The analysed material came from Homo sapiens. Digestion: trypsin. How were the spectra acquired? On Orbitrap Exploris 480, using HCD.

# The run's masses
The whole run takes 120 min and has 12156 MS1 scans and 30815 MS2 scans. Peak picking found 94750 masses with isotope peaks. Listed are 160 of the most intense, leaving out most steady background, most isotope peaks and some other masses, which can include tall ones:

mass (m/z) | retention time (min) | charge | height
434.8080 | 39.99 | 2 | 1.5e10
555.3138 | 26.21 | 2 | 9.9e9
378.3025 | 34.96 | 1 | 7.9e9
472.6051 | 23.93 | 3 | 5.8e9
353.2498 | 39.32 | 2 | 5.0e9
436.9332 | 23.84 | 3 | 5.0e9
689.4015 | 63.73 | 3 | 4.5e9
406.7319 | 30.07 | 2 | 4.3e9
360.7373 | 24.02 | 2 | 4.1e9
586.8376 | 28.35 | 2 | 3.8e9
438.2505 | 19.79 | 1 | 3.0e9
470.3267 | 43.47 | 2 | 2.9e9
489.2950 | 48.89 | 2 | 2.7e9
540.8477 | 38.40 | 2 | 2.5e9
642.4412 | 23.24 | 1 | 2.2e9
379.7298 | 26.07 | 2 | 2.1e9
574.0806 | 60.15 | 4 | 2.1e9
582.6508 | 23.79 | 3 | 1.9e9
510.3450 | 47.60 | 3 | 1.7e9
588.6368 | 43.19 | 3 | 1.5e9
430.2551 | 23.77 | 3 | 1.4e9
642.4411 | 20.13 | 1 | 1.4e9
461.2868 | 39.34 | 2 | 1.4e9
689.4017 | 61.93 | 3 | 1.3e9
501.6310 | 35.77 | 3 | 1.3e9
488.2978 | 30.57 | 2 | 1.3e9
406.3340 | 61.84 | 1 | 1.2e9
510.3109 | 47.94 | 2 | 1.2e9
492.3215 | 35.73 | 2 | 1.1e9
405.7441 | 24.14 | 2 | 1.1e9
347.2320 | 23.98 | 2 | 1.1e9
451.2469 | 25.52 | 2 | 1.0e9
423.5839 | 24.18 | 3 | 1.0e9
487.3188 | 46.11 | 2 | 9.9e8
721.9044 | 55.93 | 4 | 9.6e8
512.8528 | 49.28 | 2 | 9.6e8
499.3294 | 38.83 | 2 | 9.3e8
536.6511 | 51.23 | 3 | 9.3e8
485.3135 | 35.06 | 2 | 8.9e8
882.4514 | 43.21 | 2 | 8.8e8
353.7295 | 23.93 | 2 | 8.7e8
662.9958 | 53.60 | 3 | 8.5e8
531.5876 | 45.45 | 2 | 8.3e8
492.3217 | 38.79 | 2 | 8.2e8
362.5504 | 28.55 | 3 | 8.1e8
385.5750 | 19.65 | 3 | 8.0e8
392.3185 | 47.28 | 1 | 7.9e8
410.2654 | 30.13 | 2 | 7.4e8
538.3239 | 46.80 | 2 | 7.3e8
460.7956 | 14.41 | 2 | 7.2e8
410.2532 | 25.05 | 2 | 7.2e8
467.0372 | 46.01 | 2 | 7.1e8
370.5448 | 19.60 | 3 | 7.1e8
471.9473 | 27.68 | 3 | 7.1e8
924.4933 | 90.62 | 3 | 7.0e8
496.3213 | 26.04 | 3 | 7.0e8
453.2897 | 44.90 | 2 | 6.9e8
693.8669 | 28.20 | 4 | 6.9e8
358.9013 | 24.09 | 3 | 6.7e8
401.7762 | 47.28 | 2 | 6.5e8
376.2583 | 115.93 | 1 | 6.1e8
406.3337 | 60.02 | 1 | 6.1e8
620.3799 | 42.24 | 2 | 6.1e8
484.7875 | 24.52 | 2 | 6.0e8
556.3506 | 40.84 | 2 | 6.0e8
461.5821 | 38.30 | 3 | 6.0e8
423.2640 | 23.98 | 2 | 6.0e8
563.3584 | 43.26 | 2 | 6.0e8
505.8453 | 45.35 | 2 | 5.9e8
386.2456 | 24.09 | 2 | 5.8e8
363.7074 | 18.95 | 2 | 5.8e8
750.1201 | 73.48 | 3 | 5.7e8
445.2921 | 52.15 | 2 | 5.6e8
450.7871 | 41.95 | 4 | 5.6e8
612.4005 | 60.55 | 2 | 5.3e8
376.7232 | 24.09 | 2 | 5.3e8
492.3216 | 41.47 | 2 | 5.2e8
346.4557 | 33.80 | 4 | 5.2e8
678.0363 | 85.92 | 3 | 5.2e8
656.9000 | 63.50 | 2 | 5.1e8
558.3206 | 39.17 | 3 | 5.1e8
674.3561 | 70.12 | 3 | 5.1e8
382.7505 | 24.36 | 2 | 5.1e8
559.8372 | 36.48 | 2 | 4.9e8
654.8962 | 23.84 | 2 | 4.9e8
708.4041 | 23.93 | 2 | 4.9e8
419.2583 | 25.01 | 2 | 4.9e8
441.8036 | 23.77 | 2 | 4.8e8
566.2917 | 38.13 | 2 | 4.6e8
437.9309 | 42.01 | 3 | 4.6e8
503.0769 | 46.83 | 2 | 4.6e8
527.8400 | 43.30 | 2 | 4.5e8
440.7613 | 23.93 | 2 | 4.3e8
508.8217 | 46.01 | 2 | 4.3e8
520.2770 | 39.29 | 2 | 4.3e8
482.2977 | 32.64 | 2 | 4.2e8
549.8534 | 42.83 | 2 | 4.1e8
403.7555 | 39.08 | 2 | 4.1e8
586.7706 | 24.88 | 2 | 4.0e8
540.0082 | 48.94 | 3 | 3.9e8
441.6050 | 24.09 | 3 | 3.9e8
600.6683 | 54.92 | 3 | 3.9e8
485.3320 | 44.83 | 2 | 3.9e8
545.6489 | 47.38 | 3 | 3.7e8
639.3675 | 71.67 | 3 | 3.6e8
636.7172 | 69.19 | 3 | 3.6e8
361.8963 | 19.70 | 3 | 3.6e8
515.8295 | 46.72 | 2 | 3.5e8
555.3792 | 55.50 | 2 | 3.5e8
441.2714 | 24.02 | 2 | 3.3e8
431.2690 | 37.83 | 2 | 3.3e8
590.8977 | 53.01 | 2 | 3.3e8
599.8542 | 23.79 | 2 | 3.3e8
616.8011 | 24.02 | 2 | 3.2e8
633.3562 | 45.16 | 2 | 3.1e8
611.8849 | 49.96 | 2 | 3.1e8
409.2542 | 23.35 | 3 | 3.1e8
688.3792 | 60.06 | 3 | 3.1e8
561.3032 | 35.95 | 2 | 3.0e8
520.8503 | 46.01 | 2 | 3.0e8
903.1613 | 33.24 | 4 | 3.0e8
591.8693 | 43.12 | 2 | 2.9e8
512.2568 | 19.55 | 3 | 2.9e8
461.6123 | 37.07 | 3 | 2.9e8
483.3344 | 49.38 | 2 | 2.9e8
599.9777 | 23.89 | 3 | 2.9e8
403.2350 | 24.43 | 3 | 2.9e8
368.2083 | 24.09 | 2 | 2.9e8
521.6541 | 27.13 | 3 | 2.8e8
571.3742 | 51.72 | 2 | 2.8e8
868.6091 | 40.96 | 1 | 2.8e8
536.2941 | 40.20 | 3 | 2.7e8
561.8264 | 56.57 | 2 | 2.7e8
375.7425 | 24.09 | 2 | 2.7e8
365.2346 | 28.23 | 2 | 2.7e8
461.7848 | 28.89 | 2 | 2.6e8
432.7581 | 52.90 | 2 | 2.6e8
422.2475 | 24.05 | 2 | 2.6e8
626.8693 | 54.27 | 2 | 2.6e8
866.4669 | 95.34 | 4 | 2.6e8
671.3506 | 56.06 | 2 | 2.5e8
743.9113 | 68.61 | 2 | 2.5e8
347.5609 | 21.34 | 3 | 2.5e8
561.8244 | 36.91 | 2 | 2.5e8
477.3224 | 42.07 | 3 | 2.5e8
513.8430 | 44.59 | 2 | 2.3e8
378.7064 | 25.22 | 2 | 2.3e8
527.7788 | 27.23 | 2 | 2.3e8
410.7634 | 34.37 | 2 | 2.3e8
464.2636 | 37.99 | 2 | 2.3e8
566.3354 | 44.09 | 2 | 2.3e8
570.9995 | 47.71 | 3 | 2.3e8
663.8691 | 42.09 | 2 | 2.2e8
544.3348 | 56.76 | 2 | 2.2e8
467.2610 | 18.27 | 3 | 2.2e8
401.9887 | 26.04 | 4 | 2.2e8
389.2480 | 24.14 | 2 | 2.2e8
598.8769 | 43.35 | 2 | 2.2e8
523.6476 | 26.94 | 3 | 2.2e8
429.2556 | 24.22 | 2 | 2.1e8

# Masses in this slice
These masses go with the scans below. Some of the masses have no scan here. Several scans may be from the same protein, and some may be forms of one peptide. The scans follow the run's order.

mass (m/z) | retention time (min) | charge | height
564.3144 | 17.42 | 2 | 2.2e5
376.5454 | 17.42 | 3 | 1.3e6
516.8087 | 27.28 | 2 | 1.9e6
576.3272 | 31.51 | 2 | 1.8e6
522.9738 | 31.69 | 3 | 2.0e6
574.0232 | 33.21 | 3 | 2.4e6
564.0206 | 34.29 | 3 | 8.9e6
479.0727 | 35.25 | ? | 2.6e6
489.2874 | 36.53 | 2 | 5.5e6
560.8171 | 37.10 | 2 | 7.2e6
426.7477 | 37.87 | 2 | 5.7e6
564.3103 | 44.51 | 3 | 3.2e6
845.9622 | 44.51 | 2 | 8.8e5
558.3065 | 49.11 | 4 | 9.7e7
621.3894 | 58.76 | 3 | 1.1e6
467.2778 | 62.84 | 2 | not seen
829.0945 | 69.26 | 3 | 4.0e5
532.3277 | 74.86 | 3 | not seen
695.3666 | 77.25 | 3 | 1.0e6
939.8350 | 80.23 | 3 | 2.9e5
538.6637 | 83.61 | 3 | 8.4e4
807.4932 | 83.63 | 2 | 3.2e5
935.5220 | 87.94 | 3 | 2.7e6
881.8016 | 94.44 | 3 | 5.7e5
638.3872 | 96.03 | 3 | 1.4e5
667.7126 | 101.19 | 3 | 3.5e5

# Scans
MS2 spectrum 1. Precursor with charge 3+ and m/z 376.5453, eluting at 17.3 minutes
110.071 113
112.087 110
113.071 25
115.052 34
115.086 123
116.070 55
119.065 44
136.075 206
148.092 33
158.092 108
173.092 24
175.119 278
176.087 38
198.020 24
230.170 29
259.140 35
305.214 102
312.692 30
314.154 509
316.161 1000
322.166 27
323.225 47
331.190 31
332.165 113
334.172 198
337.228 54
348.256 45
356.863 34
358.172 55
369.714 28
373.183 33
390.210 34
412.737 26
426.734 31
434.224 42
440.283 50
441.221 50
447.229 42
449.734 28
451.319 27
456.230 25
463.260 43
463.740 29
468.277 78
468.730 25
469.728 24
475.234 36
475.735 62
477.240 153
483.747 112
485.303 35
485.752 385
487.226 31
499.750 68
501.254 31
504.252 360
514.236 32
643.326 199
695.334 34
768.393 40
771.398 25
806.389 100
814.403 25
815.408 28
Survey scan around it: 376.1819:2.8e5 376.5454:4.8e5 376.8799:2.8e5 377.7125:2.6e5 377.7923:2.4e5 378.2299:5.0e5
Sequence: [+304.2071]-YRGGNTR
Probability: 99%
Other contenders: none in contention
Protein: Collagen alpha-1(XII) chain (COL12A1, Q99715)
Peak assignments: y1 175.12; y3 390.21; y4 447.23; y5 504.25; b1 468.28; b2²⁺ 312.69; b4²⁺ 369.71; b5²⁺ 426.73; y1-NH3 158.09; y2-NH3 259.14; y3-NH3 373.18; y5-NH3 487.23; y6-NH3 643.33; y6-NH3²⁺ 322.17; a1 440.28; Imm-R-NH3 112.09; Imm-Y 136.08; tag ion 305.21

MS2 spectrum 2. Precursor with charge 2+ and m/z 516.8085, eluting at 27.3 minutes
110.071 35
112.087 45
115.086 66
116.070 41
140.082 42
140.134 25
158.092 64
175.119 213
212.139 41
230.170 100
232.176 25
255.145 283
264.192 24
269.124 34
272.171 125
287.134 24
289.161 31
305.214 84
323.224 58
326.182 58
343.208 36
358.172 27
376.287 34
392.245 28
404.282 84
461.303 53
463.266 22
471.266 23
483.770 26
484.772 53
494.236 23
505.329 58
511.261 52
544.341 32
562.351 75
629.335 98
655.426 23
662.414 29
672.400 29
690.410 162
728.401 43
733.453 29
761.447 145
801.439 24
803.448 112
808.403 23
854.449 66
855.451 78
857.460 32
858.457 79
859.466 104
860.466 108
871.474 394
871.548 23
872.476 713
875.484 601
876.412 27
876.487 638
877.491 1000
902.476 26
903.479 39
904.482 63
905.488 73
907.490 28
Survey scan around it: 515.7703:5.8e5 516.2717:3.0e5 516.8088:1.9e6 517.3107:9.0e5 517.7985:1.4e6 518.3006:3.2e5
Sequence: [+304.2071]-VGTQAPR
Probability: 99%
Other contenders: none in contention
Protein: Treacle protein (TCOF1, Q13428)
Peak assignments: y1 175.12; y2 272.17; y3 343.21; y4 471.27; y6 629.34; b1 404.28; b2 461.30; b3 562.35; b4 690.41; b5 761.45; y1-NH3 158.09; y2-NH3 255.15; y3-NH3 326.18; b3-H2O 544.34; b4-H2O 672.40; a1 376.29; a4 662.41; a5 733.45; internal GTQ-H2O 269.12; internal GTQ 287.13; internal GTQA 358.17; Imm-R-NH3 112.09; tag ion 305.21

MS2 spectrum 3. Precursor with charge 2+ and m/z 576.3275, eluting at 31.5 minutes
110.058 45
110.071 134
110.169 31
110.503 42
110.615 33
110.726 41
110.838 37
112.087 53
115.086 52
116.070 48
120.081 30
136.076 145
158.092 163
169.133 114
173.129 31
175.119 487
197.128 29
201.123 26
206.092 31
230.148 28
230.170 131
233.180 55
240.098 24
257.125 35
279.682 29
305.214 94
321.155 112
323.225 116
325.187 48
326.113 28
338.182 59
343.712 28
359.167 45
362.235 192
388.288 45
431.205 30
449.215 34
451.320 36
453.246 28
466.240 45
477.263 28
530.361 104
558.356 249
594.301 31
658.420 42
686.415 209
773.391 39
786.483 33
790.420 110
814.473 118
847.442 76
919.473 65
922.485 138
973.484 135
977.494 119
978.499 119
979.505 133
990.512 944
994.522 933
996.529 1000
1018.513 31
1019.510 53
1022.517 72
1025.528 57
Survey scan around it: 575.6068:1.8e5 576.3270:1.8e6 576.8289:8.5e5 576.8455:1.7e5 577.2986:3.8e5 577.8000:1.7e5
Sequence: [+304.2071]-GPVQQYR
Probability: 98%
Other contenders: none in contention
Protein: Collagen alpha-1(XII) chain (COL12A1, Q99715)
Peak assignments: y1 175.12; y2 338.18; y3 466.24; y4 594.30; y6 790.42; b1 362.24; b3 558.36; b4 686.42; b5 814.47; y1-NH3 158.09; y2-NH3 321.16; y3-NH3 449.22; y6-NH3 773.39; a3 530.36; a4 658.42; a5 786.48; internal PVQ 325.19; internal PVQQ 453.25; Imm-R-NH3 112.09; Imm-Y 136.08; tag ion 305.21

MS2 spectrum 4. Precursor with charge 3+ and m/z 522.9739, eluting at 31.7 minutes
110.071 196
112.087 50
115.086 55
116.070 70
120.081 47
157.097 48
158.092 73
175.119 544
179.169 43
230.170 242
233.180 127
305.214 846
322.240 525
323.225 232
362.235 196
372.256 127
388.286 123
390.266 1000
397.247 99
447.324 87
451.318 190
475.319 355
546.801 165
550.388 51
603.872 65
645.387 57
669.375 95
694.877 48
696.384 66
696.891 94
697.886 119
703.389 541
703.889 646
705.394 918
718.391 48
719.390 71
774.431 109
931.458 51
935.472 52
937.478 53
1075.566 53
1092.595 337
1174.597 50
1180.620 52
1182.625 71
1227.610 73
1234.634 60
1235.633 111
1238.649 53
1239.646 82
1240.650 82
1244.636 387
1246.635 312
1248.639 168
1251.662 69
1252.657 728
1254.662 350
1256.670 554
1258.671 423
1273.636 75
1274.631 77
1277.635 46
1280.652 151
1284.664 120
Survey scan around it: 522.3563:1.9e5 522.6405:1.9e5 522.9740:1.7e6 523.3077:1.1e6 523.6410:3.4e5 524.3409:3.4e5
Sequence: [+304.2071]-GLP[+15.9949]GEK[+304.2071]GER
Probability: 75%
Other contenders: another sequence or form (25%)
Protein: Collagen alpha-1(XII) chain (COL12A1, Q99715) (or a close relative), if the peptide is right
Peak assignments: y1 175.12; y4²⁺ 397.25; y7 1092.60; y7²⁺ 546.80; b1 362.24; b2 475.32; b4 645.39; b5 774.43; b6²⁺ 603.87; y1-NH3 158.09; y7-NH3 1075.57; a2 447.32; Imm-R-NH3 112.09; tag ion 305.21

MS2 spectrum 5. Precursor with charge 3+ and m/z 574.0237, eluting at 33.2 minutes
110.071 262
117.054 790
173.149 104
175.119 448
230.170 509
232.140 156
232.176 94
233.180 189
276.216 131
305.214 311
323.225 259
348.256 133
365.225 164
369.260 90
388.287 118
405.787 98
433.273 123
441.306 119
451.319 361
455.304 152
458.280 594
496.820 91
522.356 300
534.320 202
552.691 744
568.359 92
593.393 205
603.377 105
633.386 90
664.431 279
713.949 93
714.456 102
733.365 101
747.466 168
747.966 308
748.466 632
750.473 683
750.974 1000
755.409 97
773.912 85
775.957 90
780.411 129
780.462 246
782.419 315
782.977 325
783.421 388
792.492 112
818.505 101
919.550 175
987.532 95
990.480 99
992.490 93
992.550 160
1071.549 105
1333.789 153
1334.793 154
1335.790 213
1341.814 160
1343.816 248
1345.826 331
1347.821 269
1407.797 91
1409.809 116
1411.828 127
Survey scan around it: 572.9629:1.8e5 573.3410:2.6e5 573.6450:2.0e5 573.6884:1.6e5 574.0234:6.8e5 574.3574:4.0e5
Sequence: [+304.2071]-K[+304.2071]TAM[+15.9949]AAAK[+304.2071]
Probability: 90%
Other contenders: none in contention
Protein: Large ribosomal subunit protein eL24 (RPL24, P83731)
Peak assignments: y1 451.32; y2 522.36; y3 593.39; y4 664.43; b1²⁺ 369.26; b3²⁺ 455.30; y5-CH4SO 747.47; y6-CH4SO 818.51; y7-CH4SO 919.55; p-CH4SO³⁺ 552.69; tag ion 305.21

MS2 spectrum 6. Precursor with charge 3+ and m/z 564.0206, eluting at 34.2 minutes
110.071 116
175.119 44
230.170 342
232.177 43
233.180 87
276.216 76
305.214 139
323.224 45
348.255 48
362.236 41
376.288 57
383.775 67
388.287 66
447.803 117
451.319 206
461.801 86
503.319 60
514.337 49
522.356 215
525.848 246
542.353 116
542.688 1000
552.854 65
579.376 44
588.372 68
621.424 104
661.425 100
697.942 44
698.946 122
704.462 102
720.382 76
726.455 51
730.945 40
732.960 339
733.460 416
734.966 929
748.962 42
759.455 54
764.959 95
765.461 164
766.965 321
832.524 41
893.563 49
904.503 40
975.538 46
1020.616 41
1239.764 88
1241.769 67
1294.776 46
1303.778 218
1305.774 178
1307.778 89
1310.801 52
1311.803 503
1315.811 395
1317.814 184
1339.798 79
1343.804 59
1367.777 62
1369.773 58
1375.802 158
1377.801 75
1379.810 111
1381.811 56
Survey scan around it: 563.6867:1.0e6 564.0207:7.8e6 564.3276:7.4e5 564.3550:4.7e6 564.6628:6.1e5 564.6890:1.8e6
Sequence: [+304.2071]-GK[+304.2071]QM[+15.9949]VAK[+304.2071]
Probability: 90%
Other contenders: none in contention
Protein: Collagen alpha-1(XII) chain (COL12A1, Q99715)
Peak assignments: y1 451.32; y2 522.36; y3 621.42; b1 362.24; b3²⁺ 461.80; y4-CH4SO 704.46; y5-CH4SO 832.52; y6-NH3 1311.80; p-CH4SO³⁺ 542.69; tag ion 305.21

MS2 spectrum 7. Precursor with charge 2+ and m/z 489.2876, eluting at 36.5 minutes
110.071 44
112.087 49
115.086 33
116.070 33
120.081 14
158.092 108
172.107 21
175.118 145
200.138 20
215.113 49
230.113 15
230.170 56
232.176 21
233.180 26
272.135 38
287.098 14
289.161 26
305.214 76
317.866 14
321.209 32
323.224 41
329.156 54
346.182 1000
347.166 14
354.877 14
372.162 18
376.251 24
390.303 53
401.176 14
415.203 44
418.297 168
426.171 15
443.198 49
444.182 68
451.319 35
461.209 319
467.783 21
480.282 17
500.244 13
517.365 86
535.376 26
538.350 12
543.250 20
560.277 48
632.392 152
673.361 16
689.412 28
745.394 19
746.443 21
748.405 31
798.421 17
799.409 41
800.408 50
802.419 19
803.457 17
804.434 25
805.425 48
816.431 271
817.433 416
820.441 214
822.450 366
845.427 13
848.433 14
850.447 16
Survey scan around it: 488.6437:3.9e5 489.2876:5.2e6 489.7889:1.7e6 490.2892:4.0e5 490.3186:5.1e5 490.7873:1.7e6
Sequence: [+304.2071]-LVN[+0.9840]GGGR
Probability: 99%
Other contenders: none in contention
Protein: Scavenger receptor cysteine-rich type 1 protein M130 (CD163, Q86VB7)
Peak assignments: y1 175.12; y3 289.16; y4 346.18; y5 461.21; y6 560.28; b1 418.30; b2 517.37; b3 632.39; b4 689.41; b6 803.46; y1-NH3 158.09; y2-NH3 215.11; y3-NH3 272.14; y4-NH3 329.16; y5-NH3 444.18; y6-NH3 543.25; a1 390.30; p-H2O²⁺ 480.28; internal N[+0.9840]GGG 287.10; Imm-R-NH3 112.09; tag ion 305.21

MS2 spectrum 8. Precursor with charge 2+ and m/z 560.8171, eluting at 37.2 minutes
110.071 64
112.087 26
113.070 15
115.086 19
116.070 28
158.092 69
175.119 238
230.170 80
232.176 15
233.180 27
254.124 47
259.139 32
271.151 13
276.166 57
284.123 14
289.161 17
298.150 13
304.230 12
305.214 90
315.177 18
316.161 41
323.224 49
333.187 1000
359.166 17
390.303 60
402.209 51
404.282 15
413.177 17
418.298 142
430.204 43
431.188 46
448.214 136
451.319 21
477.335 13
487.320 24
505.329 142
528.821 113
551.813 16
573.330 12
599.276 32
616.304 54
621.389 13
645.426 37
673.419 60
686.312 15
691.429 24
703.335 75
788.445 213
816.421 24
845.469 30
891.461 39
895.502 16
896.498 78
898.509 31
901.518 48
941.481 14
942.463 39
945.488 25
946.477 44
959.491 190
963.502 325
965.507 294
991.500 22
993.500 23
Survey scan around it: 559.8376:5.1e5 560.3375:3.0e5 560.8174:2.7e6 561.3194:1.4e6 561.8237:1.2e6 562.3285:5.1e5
Sequence: [+304.2071]-LSPADGTR
Probability: 99%
Other contenders: none in contention
Protein: Collagen alpha-1(XII) chain (COL12A1, Q99715)
Peak assignments: y1 175.12; y2 276.17; y3 333.19; y4 448.21; y6 616.30; y7 703.34; b1 418.30; b2 505.33; b4 673.42; b5 788.45; b6 845.47; y1-NH3 158.09; y2-NH3 259.14; y3-H2O 315.18; y3-NH3 316.16; y4-H2O 430.20; y4-NH3 431.19; y6-NH3 599.28; y7-NH3 686.31; b2-H2O 487.32; a1 390.30; a2 477.34; a4 645.43; p-H2O²⁺ 551.81; internal PAD 284.12; Imm-R-NH3 112.09; tag ion 305.21

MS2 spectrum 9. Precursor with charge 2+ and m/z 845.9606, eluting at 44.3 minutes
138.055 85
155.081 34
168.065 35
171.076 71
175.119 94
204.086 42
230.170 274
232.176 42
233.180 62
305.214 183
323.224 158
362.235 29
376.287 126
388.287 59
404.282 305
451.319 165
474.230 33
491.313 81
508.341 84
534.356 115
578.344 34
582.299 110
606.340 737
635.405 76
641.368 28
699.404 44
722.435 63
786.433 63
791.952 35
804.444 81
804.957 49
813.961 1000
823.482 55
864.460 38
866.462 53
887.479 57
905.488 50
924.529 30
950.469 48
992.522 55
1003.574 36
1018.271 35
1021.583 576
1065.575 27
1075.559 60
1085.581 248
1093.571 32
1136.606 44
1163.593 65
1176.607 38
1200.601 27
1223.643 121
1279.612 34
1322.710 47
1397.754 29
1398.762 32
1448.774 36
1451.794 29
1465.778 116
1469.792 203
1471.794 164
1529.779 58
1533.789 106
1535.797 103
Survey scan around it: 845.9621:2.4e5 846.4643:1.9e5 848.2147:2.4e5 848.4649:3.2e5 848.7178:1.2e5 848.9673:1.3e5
Sequence: [+304.2071]-VSDPTTSTM[+15.9949]K[+304.2071]
Probability: 99%
Other contenders: none in contention
Protein: Collagen alpha-1(XII) chain (COL12A1, Q99715)
Peak assignments: y1 451.32; y3 699.40; y4 786.43; y5 887.48; y7 1085.58; y8 1200.60; b1 404.28; b2 491.31; b3 606.34; b5 804.44; b6 905.49; b7 992.52; b8 1093.57; y2-CH4SO 534.36; y3-CH4SO 635.41; y4-CH4SO 722.44; y5-CH4SO 823.48; y6-CH4SO 924.53; y7-CH4SO 1021.58; y8-CH4SO 1136.61; y9-CH4SO 1223.64; b8-H2O 1075.56; b9-CH4SO 1176.61; a1 376.29; a3 578.34; a8 1065.58; p-CH4SO²⁺ 813.96; tag ion 305.21

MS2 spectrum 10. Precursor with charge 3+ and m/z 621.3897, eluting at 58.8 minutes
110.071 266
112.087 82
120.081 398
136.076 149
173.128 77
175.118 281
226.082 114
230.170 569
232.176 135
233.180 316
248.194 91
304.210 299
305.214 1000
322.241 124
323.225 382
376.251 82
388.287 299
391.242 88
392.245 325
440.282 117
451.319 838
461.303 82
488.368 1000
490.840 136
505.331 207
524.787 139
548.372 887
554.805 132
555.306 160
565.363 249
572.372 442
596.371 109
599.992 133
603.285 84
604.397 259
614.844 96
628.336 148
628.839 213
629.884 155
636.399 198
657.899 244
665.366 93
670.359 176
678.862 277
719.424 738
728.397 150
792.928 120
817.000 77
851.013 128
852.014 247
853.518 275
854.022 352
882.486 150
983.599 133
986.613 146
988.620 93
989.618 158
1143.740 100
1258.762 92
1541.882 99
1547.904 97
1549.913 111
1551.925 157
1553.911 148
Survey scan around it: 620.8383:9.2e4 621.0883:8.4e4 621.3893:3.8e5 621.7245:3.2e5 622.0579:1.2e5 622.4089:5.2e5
Sequence: [+304.2071]-SIVN[+0.9840]YK[+304.2071]PK[+304.2071]
Probability: 99%
Other contenders: none in contention
Protein: Alpha-actinin-1 (ACTN1, P12814)
Peak assignments: y1 451.32; y2 548.37; y3²⁺ 490.84; y4 1143.74; y4²⁺ 572.37; y5 1258.76; y5²⁺ 629.88; b1 392.25; b2 505.33; b3 604.40; b4 719.42; b5 882.49; b6²⁺ 657.90; Imm-Y 136.08; tag ion 305.21

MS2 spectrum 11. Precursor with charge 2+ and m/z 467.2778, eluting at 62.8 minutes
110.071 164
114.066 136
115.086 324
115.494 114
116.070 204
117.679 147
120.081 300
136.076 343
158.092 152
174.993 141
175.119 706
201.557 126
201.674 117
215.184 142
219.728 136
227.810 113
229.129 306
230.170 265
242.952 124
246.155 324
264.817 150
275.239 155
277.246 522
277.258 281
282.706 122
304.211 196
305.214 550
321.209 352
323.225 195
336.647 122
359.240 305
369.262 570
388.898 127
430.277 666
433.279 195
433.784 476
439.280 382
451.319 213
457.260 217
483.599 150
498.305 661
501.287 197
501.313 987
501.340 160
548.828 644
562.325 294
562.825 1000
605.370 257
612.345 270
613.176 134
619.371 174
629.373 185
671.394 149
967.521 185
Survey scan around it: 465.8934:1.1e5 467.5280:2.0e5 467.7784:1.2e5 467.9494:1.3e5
Sequence: unassigned

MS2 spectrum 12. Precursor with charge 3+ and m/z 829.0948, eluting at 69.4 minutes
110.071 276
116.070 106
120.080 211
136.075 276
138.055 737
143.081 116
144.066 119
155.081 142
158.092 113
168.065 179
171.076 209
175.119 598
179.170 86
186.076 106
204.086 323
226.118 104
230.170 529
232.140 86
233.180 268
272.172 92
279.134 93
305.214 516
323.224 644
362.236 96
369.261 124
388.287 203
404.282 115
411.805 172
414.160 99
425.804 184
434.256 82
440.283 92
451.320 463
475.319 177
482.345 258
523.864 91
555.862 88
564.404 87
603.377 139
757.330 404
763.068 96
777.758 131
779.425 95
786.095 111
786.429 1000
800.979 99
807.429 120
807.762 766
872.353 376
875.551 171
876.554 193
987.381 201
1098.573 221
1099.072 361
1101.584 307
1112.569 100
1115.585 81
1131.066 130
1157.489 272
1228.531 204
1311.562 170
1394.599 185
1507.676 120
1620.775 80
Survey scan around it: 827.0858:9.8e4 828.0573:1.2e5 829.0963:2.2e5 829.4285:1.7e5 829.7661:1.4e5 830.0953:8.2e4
Sequence: [+304.2071]-K[+304.2071]LLM[+15.9949]M[+15.9949]AGIDDC[+57.0215]YTSAR
Probability: 99%
Other contenders: none in contention
Protein: Small ribosomal subunit protein uS5 (RPS2, P15880)
Peak assignments: y1 175.12; y6 757.33; y7 872.35; y8 987.38; y10 1157.49; y11 1228.53; b1²⁺ 369.26; b2²⁺ 425.80; b3²⁺ 482.35; b4²⁺ 555.86; y1-NH3 158.09; y12-CH4SO 1311.56; p-CH4SO³⁺ 807.76; Imm-Y 136.08; tag ion 305.21

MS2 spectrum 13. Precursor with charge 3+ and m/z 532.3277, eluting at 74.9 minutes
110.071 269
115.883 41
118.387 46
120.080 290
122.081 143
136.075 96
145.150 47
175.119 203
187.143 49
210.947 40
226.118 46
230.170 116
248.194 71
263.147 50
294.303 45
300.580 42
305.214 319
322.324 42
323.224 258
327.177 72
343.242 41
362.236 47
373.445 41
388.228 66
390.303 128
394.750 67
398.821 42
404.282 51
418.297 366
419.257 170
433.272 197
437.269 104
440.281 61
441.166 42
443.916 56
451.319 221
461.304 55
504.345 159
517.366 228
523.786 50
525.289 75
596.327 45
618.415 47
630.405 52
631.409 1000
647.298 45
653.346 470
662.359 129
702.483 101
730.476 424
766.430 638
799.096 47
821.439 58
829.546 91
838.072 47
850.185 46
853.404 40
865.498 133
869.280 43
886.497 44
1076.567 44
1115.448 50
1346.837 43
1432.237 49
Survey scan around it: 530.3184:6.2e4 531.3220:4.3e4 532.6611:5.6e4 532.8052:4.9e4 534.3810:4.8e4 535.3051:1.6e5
Sequence: [+304.2071]-LVNVVLGAHNVR
Probability: 99%
Other contenders: none in contention
Protein: Myeloblastin (PRTN3, P24158)
Peak assignments: y1 175.12; y3 388.23; y4 525.29; y4²⁺ 263.15; y5 596.33; y6 653.35; y6²⁺ 327.18; y7 766.43; y8 865.50; b1 418.30; b2 517.37; b3 631.41; b4 730.48; b5 829.55; a1 390.30; a4 702.48; Imm-H 110.07; tag ion 305.21

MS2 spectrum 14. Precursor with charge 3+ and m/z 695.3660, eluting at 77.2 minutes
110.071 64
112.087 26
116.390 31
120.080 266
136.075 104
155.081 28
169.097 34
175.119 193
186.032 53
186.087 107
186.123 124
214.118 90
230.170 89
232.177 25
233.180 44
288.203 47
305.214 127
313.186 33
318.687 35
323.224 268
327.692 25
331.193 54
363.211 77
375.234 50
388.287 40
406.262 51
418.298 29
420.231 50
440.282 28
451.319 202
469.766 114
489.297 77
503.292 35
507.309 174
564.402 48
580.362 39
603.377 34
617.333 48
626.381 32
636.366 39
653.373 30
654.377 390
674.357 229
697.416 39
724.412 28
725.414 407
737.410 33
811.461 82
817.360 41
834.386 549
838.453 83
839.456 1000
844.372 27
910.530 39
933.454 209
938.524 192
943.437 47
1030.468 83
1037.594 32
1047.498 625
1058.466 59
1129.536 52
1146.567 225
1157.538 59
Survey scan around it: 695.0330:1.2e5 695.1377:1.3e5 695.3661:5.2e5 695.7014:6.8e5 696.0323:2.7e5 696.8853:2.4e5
Sequence: [+304.2071]-TTFANVVNVC[+57.0215]GNQSIR
Probability: 99%
Other contenders: none in contention
Protein: Eosinophil cationic protein (RNASE3, P12724)
Peak assignments: y1 175.12; y2 288.20; y3 375.23; y4 503.29; y5 617.33; y6 674.36; y7 834.39; y8 933.45; y9 1047.50; y10 1146.57; b1 406.26; b2 507.31; b3 654.38; b4 725.41; b5 839.46; b6 938.52; b7 1037.59; y7-NH3 817.36; y9-NH3 1030.47; y10-NH3 1129.54; b2-H2O 489.30; b3-H2O 636.37; a3 626.38; a4 697.42; a5 811.46; a6 910.53; internal AN 186.09; internal NV-CO 186.12; internal NV 214.12; internal NVV 313.19; Imm-R-NH3 112.09; Imm-F 120.08; tag ion 305.21

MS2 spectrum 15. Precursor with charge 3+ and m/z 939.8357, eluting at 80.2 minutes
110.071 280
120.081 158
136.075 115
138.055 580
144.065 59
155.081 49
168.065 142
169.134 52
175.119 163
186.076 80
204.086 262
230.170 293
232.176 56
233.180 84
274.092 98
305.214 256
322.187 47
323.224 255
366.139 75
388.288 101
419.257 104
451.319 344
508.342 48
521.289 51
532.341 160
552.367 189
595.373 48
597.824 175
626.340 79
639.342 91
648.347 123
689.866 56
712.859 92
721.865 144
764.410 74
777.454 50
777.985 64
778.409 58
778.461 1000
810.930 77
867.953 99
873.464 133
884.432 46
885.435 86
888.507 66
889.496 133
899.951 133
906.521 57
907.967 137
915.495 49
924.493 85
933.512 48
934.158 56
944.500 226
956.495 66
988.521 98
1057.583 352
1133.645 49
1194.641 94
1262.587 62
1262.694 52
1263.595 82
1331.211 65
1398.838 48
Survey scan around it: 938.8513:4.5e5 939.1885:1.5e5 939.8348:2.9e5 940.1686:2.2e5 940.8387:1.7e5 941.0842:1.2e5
Sequence: [+304.2071]-NLPEDAIHTM[+15.9949]IENLQPETK[+304.2071]
Probability: 99%
Other contenders: none in contention
Protein: Collagen alpha-1(XII) chain (COL12A1, Q99715)
Peak assignments: y1 451.32; y2 552.37; y4 778.46; y5 906.52; y7 1133.65; y8 1262.69; b1 419.26; b2 532.34; b5 873.46; b6 944.50; b7 1057.58; b8 1194.64; b8²⁺ 597.82; b9²⁺ 648.35; b10²⁺ 721.87; b11²⁺ 778.41; b13²⁺ 899.95; b14²⁺ 956.50; y5-H2O 888.51; y5-NH3 889.50; b9-H2O²⁺ 639.34; b10-H2O²⁺ 712.86; p-NH3³⁺ 934.16; internal AIH 322.19; Imm-H 110.07; tag ion 305.21

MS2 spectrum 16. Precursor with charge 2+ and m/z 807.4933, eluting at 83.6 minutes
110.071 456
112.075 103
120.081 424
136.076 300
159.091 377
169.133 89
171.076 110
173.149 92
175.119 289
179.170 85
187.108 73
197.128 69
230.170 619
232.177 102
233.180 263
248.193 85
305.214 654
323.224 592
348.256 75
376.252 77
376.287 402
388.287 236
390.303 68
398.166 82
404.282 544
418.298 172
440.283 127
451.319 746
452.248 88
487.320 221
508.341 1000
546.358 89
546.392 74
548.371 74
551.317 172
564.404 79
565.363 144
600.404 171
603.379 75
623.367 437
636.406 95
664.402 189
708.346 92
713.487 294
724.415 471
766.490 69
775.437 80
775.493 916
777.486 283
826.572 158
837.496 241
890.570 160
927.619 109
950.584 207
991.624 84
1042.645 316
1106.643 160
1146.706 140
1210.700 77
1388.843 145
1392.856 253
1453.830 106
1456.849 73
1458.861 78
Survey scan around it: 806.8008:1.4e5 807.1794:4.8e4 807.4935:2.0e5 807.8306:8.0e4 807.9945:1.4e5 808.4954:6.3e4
Sequence: [+304.2071]-VM[+15.9949]ILITDGK[+304.2071]
Probability: 99%
Other contenders: none in contention
Protein: Collagen alpha-1(XII) chain (COL12A1, Q99715)
Peak assignments: y1 451.32; y2 508.34; y3 623.37; y4 724.42; y5 837.50; y6 950.58; y8 1210.70; b1 404.28; b2 551.32; b3 664.40; b4 777.49; b5 890.57; b6 991.62; b7 1106.64; y8-CH4SO 1146.71; b2-CH4SO 487.32; b3-CH4SO 600.40; b4-CH4SO 713.49; b5-CH4SO 826.57; b6-CH4SO 927.62; b7-CH4SO 1042.65; a1 376.29; a3 636.41; p-CH4SO²⁺ 775.49; tag ion 305.21

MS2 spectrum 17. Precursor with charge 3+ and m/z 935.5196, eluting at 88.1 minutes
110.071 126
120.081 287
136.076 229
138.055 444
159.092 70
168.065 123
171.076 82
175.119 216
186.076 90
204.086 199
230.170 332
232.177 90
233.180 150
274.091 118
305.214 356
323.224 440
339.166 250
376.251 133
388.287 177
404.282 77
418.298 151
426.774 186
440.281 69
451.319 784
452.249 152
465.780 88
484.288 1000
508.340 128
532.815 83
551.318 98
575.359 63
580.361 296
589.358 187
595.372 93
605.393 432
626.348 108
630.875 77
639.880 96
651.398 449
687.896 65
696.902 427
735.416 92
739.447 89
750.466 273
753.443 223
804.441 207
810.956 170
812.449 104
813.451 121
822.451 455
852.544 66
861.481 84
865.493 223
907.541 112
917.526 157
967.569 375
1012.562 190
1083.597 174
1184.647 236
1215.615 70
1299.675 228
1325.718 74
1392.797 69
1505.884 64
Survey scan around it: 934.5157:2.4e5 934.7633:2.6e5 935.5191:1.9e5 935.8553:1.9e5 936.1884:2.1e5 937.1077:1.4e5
Sequence: [+304.2071]-K[+304.2071]DDPLTNLN[+0.9840]TAFDVAEK[+304.2071]
Probability: 99%
Other contenders: none in contention
Protein: Alpha-actinin-1 (ACTN1, P12814)
Peak assignments: y1 451.32; y2 580.36; y3 651.40; y4 750.47; y5 865.49; y6 1012.56; y7 1083.60; y8 1184.65; y9 1299.68; b2 852.54; b2²⁺ 426.77; b3 967.57; b3²⁺ 484.29; b4²⁺ 532.82; b5²⁺ 589.36; b6²⁺ 639.88; b7 1392.80; b7²⁺ 696.90; b8 1505.88; b8²⁺ 753.44; b9²⁺ 810.96; b10²⁺ 861.48; b6-H2O²⁺ 630.88; b7-H2O²⁺ 687.90; Imm-F 120.08; tag ion 305.21

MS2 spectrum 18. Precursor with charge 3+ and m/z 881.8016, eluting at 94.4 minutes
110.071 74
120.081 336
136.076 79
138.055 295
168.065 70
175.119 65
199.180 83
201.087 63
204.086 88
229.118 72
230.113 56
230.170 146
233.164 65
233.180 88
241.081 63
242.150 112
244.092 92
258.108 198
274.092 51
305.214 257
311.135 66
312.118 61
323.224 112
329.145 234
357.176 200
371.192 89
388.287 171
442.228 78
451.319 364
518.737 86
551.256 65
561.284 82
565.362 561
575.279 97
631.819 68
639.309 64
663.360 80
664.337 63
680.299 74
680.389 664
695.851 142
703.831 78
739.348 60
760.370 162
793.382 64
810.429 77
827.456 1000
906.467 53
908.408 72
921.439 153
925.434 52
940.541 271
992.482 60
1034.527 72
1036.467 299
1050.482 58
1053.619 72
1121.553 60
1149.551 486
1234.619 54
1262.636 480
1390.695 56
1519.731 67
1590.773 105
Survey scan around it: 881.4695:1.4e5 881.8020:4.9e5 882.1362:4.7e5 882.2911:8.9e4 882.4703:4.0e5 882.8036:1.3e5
Sequence: IDQLEGDHQLIQEALIFDNK[+304.2071]
Probability: 99%
Other contenders: none in contention
Protein: Alpha-actinin-1 (ACTN1, P12814)
Peak assignments: y1 451.32; y2 565.36; y3 680.39; y4 827.46; y5 940.54; y6 1053.62; b2 229.12; b3 357.18; b8 908.41; b9 1036.47; b9²⁺ 518.74; b10 1149.55; b10²⁺ 575.28; b11 1262.64; b11²⁺ 631.82; b12 1390.70; b12²⁺ 695.85; b13 1519.73; b13²⁺ 760.37; b14 1590.77; y3-NH3 663.36; y4-NH3 810.43; a10 1121.55; internal EA 201.09; internal QE-CO 230.11; internal QL 242.15; internal DQ 244.09; internal QE 258.11; internal QEA-H2O 311.14; internal QEA 329.15; internal QLE 371.19; internal IQEA 442.23; Imm-H 110.07; Imm-F 120.08; tag ion 305.21

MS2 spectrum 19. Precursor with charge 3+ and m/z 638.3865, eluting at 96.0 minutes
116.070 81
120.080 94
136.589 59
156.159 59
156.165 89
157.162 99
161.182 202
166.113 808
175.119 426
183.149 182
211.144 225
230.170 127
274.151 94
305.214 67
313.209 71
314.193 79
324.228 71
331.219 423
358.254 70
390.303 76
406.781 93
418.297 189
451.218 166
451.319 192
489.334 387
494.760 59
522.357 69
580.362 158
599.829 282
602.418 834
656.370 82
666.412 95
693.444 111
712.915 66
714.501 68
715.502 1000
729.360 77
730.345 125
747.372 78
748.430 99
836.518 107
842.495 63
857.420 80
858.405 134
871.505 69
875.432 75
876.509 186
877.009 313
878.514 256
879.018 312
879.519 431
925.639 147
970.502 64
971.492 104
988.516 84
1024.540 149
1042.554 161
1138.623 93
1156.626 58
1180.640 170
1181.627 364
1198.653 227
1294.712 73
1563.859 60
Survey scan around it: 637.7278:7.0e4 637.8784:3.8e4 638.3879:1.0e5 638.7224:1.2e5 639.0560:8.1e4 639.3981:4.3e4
Sequence: [+304.2071]-IALLPLLQAETDRR
Probability: 99%
Other contenders: none in contention
Protein: NADH dehydrogenase [ubiquinone] 1 alpha subcomplex subunit 13 (NDUFA13, Q9P0J0)
Peak assignments: y1 175.12; y2 331.22; y2²⁺ 166.11; y4²⁺ 274.15; y6 747.37; y7 875.43; y8 988.52; y8²⁺ 494.76; y10 1198.65; y10²⁺ 599.83; y11²⁺ 656.37; y12²⁺ 712.92; y13²⁺ 748.43; b1 418.30; b2 489.33; b3 602.42; b4 715.50; b6 925.64; y2-H2O 313.21; y2-NH3 314.19; y6-H2O 729.36; y6-NH3 730.35; y7-H2O 857.42; y7-NH3 858.41; y8-H2O 970.50; y8-NH3 971.49; y10-H2O 1180.64; y10-NH3 1181.63; y11-NH3 1294.71; a1 390.30; internal LP-CO 183.15; internal LP 211.14; internal LLP 324.23; tag ion 305.21

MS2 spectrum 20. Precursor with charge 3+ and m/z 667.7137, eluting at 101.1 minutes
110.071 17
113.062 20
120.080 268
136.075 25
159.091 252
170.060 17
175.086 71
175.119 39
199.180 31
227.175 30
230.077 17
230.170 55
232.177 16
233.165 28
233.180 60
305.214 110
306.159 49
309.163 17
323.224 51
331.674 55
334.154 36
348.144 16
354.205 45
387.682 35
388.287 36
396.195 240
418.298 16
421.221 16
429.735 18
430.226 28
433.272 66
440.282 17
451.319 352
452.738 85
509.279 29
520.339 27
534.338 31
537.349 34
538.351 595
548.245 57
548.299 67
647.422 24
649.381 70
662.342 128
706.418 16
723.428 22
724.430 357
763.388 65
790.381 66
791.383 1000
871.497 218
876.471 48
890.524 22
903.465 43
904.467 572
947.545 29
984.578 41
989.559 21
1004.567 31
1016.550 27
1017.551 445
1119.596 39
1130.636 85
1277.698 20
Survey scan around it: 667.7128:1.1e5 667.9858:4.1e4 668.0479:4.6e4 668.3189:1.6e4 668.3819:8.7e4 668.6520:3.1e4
Sequence: [+304.2071]-QDNEILIFWSK[+304.2071]
Probability: 99%
Other contenders: none in contention
Protein: C-reactive protein (CRP, P02741)
Peak assignments: y1 451.32; y2 538.35; y3 724.43; y4 871.50; y5 984.58; b1 433.27; b2 548.30; b3 662.34; b4 791.38; b5 904.47; b6 1017.55; b7 1130.64; b8 1277.70; y2-H2O 520.34; y3-H2O 706.42; y3-NH3²⁺ 354.21; a4 763.39; a5 876.47; a6 989.56; internal IL-CO 199.18; internal IL 227.18; internal DN 230.08; internal FW-CO 306.16; internal FW 334.15; Imm-F 120.08; Imm-W 159.09; tag ion 305.21

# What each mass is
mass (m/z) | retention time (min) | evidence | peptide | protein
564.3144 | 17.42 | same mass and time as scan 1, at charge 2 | [+304.2071]-YRGGNTR | COL12A1
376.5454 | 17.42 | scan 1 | [+304.2071]-YRGGNTR | COL12A1
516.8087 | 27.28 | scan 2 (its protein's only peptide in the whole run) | [+304.2071]-VGTQAPR | TCOF1 (rests on one peptide)
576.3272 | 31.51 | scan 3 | [+304.2071]-GPVQQYR | COL12A1
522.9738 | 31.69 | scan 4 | [+304.2071]-GLP[+15.9949]GEK[+304.2071]GER (uncertain) | COL12A1 (or a close relative), if the peptide is right
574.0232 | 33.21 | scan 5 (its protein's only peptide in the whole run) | [+304.2071]-K[+304.2071]TAM[+15.9949]AAAK[+304.2071] | RPL24 (rests on one peptide)
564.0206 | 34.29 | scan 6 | [+304.2071]-GK[+304.2071]QM[+15.9949]VAK[+304.2071] | COL12A1
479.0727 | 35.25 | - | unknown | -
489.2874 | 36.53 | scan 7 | [+304.2071]-LVN[+0.9840]GGGR | CD163
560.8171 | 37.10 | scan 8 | [+304.2071]-LSPADGTR | COL12A1
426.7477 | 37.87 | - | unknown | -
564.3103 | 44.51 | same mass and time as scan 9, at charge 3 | [+304.2071]-VSDPTTSTM[+15.9949]K[+304.2071] | COL12A1
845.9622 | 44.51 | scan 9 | [+304.2071]-VSDPTTSTM[+15.9949]K[+304.2071] | COL12A1
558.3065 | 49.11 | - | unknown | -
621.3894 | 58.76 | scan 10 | [+304.2071]-SIVN[+0.9840]YK[+304.2071]PK[+304.2071] | ACTN1
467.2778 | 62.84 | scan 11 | unknown | -
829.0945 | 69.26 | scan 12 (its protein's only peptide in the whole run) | [+304.2071]-K[+304.2071]LLM[+15.9949]M[+15.9949]AGIDDC[+57.0215]YTSAR | RPS2 (rests on one peptide)
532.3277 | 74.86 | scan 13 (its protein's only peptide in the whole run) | [+304.2071]-LVNVVLGAHNVR | PRTN3 (rests on one peptide)
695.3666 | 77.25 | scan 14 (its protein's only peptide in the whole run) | [+304.2071]-TTFANVVNVC[+57.0215]GNQSIR | RNASE3 (rests on one peptide)
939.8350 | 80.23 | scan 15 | [+304.2071]-NLPEDAIHTM[+15.9949]IENLQPETK[+304.2071] | COL12A1
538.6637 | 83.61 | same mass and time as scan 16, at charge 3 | [+304.2071]-VM[+15.9949]ILITDGK[+304.2071] | COL12A1
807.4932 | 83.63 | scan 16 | [+304.2071]-VM[+15.9949]ILITDGK[+304.2071] | COL12A1
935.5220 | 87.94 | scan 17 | [+304.2071]-K[+304.2071]DDPLTNLN[+0.9840]TAFDVAEK[+304.2071] | ACTN1
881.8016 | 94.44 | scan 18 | IDQLEGDHQLIQEALIFDNK[+304.2071] | ACTN1
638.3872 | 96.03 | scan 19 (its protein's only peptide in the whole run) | [+304.2071]-IALLPLLQAETDRR | NDUFA13 (rests on one peptide)
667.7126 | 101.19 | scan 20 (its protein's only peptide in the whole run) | [+304.2071]-QDNEILIFWSK[+304.2071] | CRP (rests on one peptide)

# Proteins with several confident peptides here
- Scans 1, 3, 6, 8, 9, 15 and 16: 7 peptides of Collagen alpha-1(XII) chain (COL12A1, Q99715). These scans cover residues 544-552, 822-831, 952-970, 1036-1042, 2050-2056, 2237-2244 and 2396-2402 of its 3063 residues. Scan 4 may belong here too.
- Scans 10, 17 and 18: 3 peptides of Alpha-actinin-1 (ACTN1, P12814). These scans cover residues 198-214 and 677-704 of its 892 residues.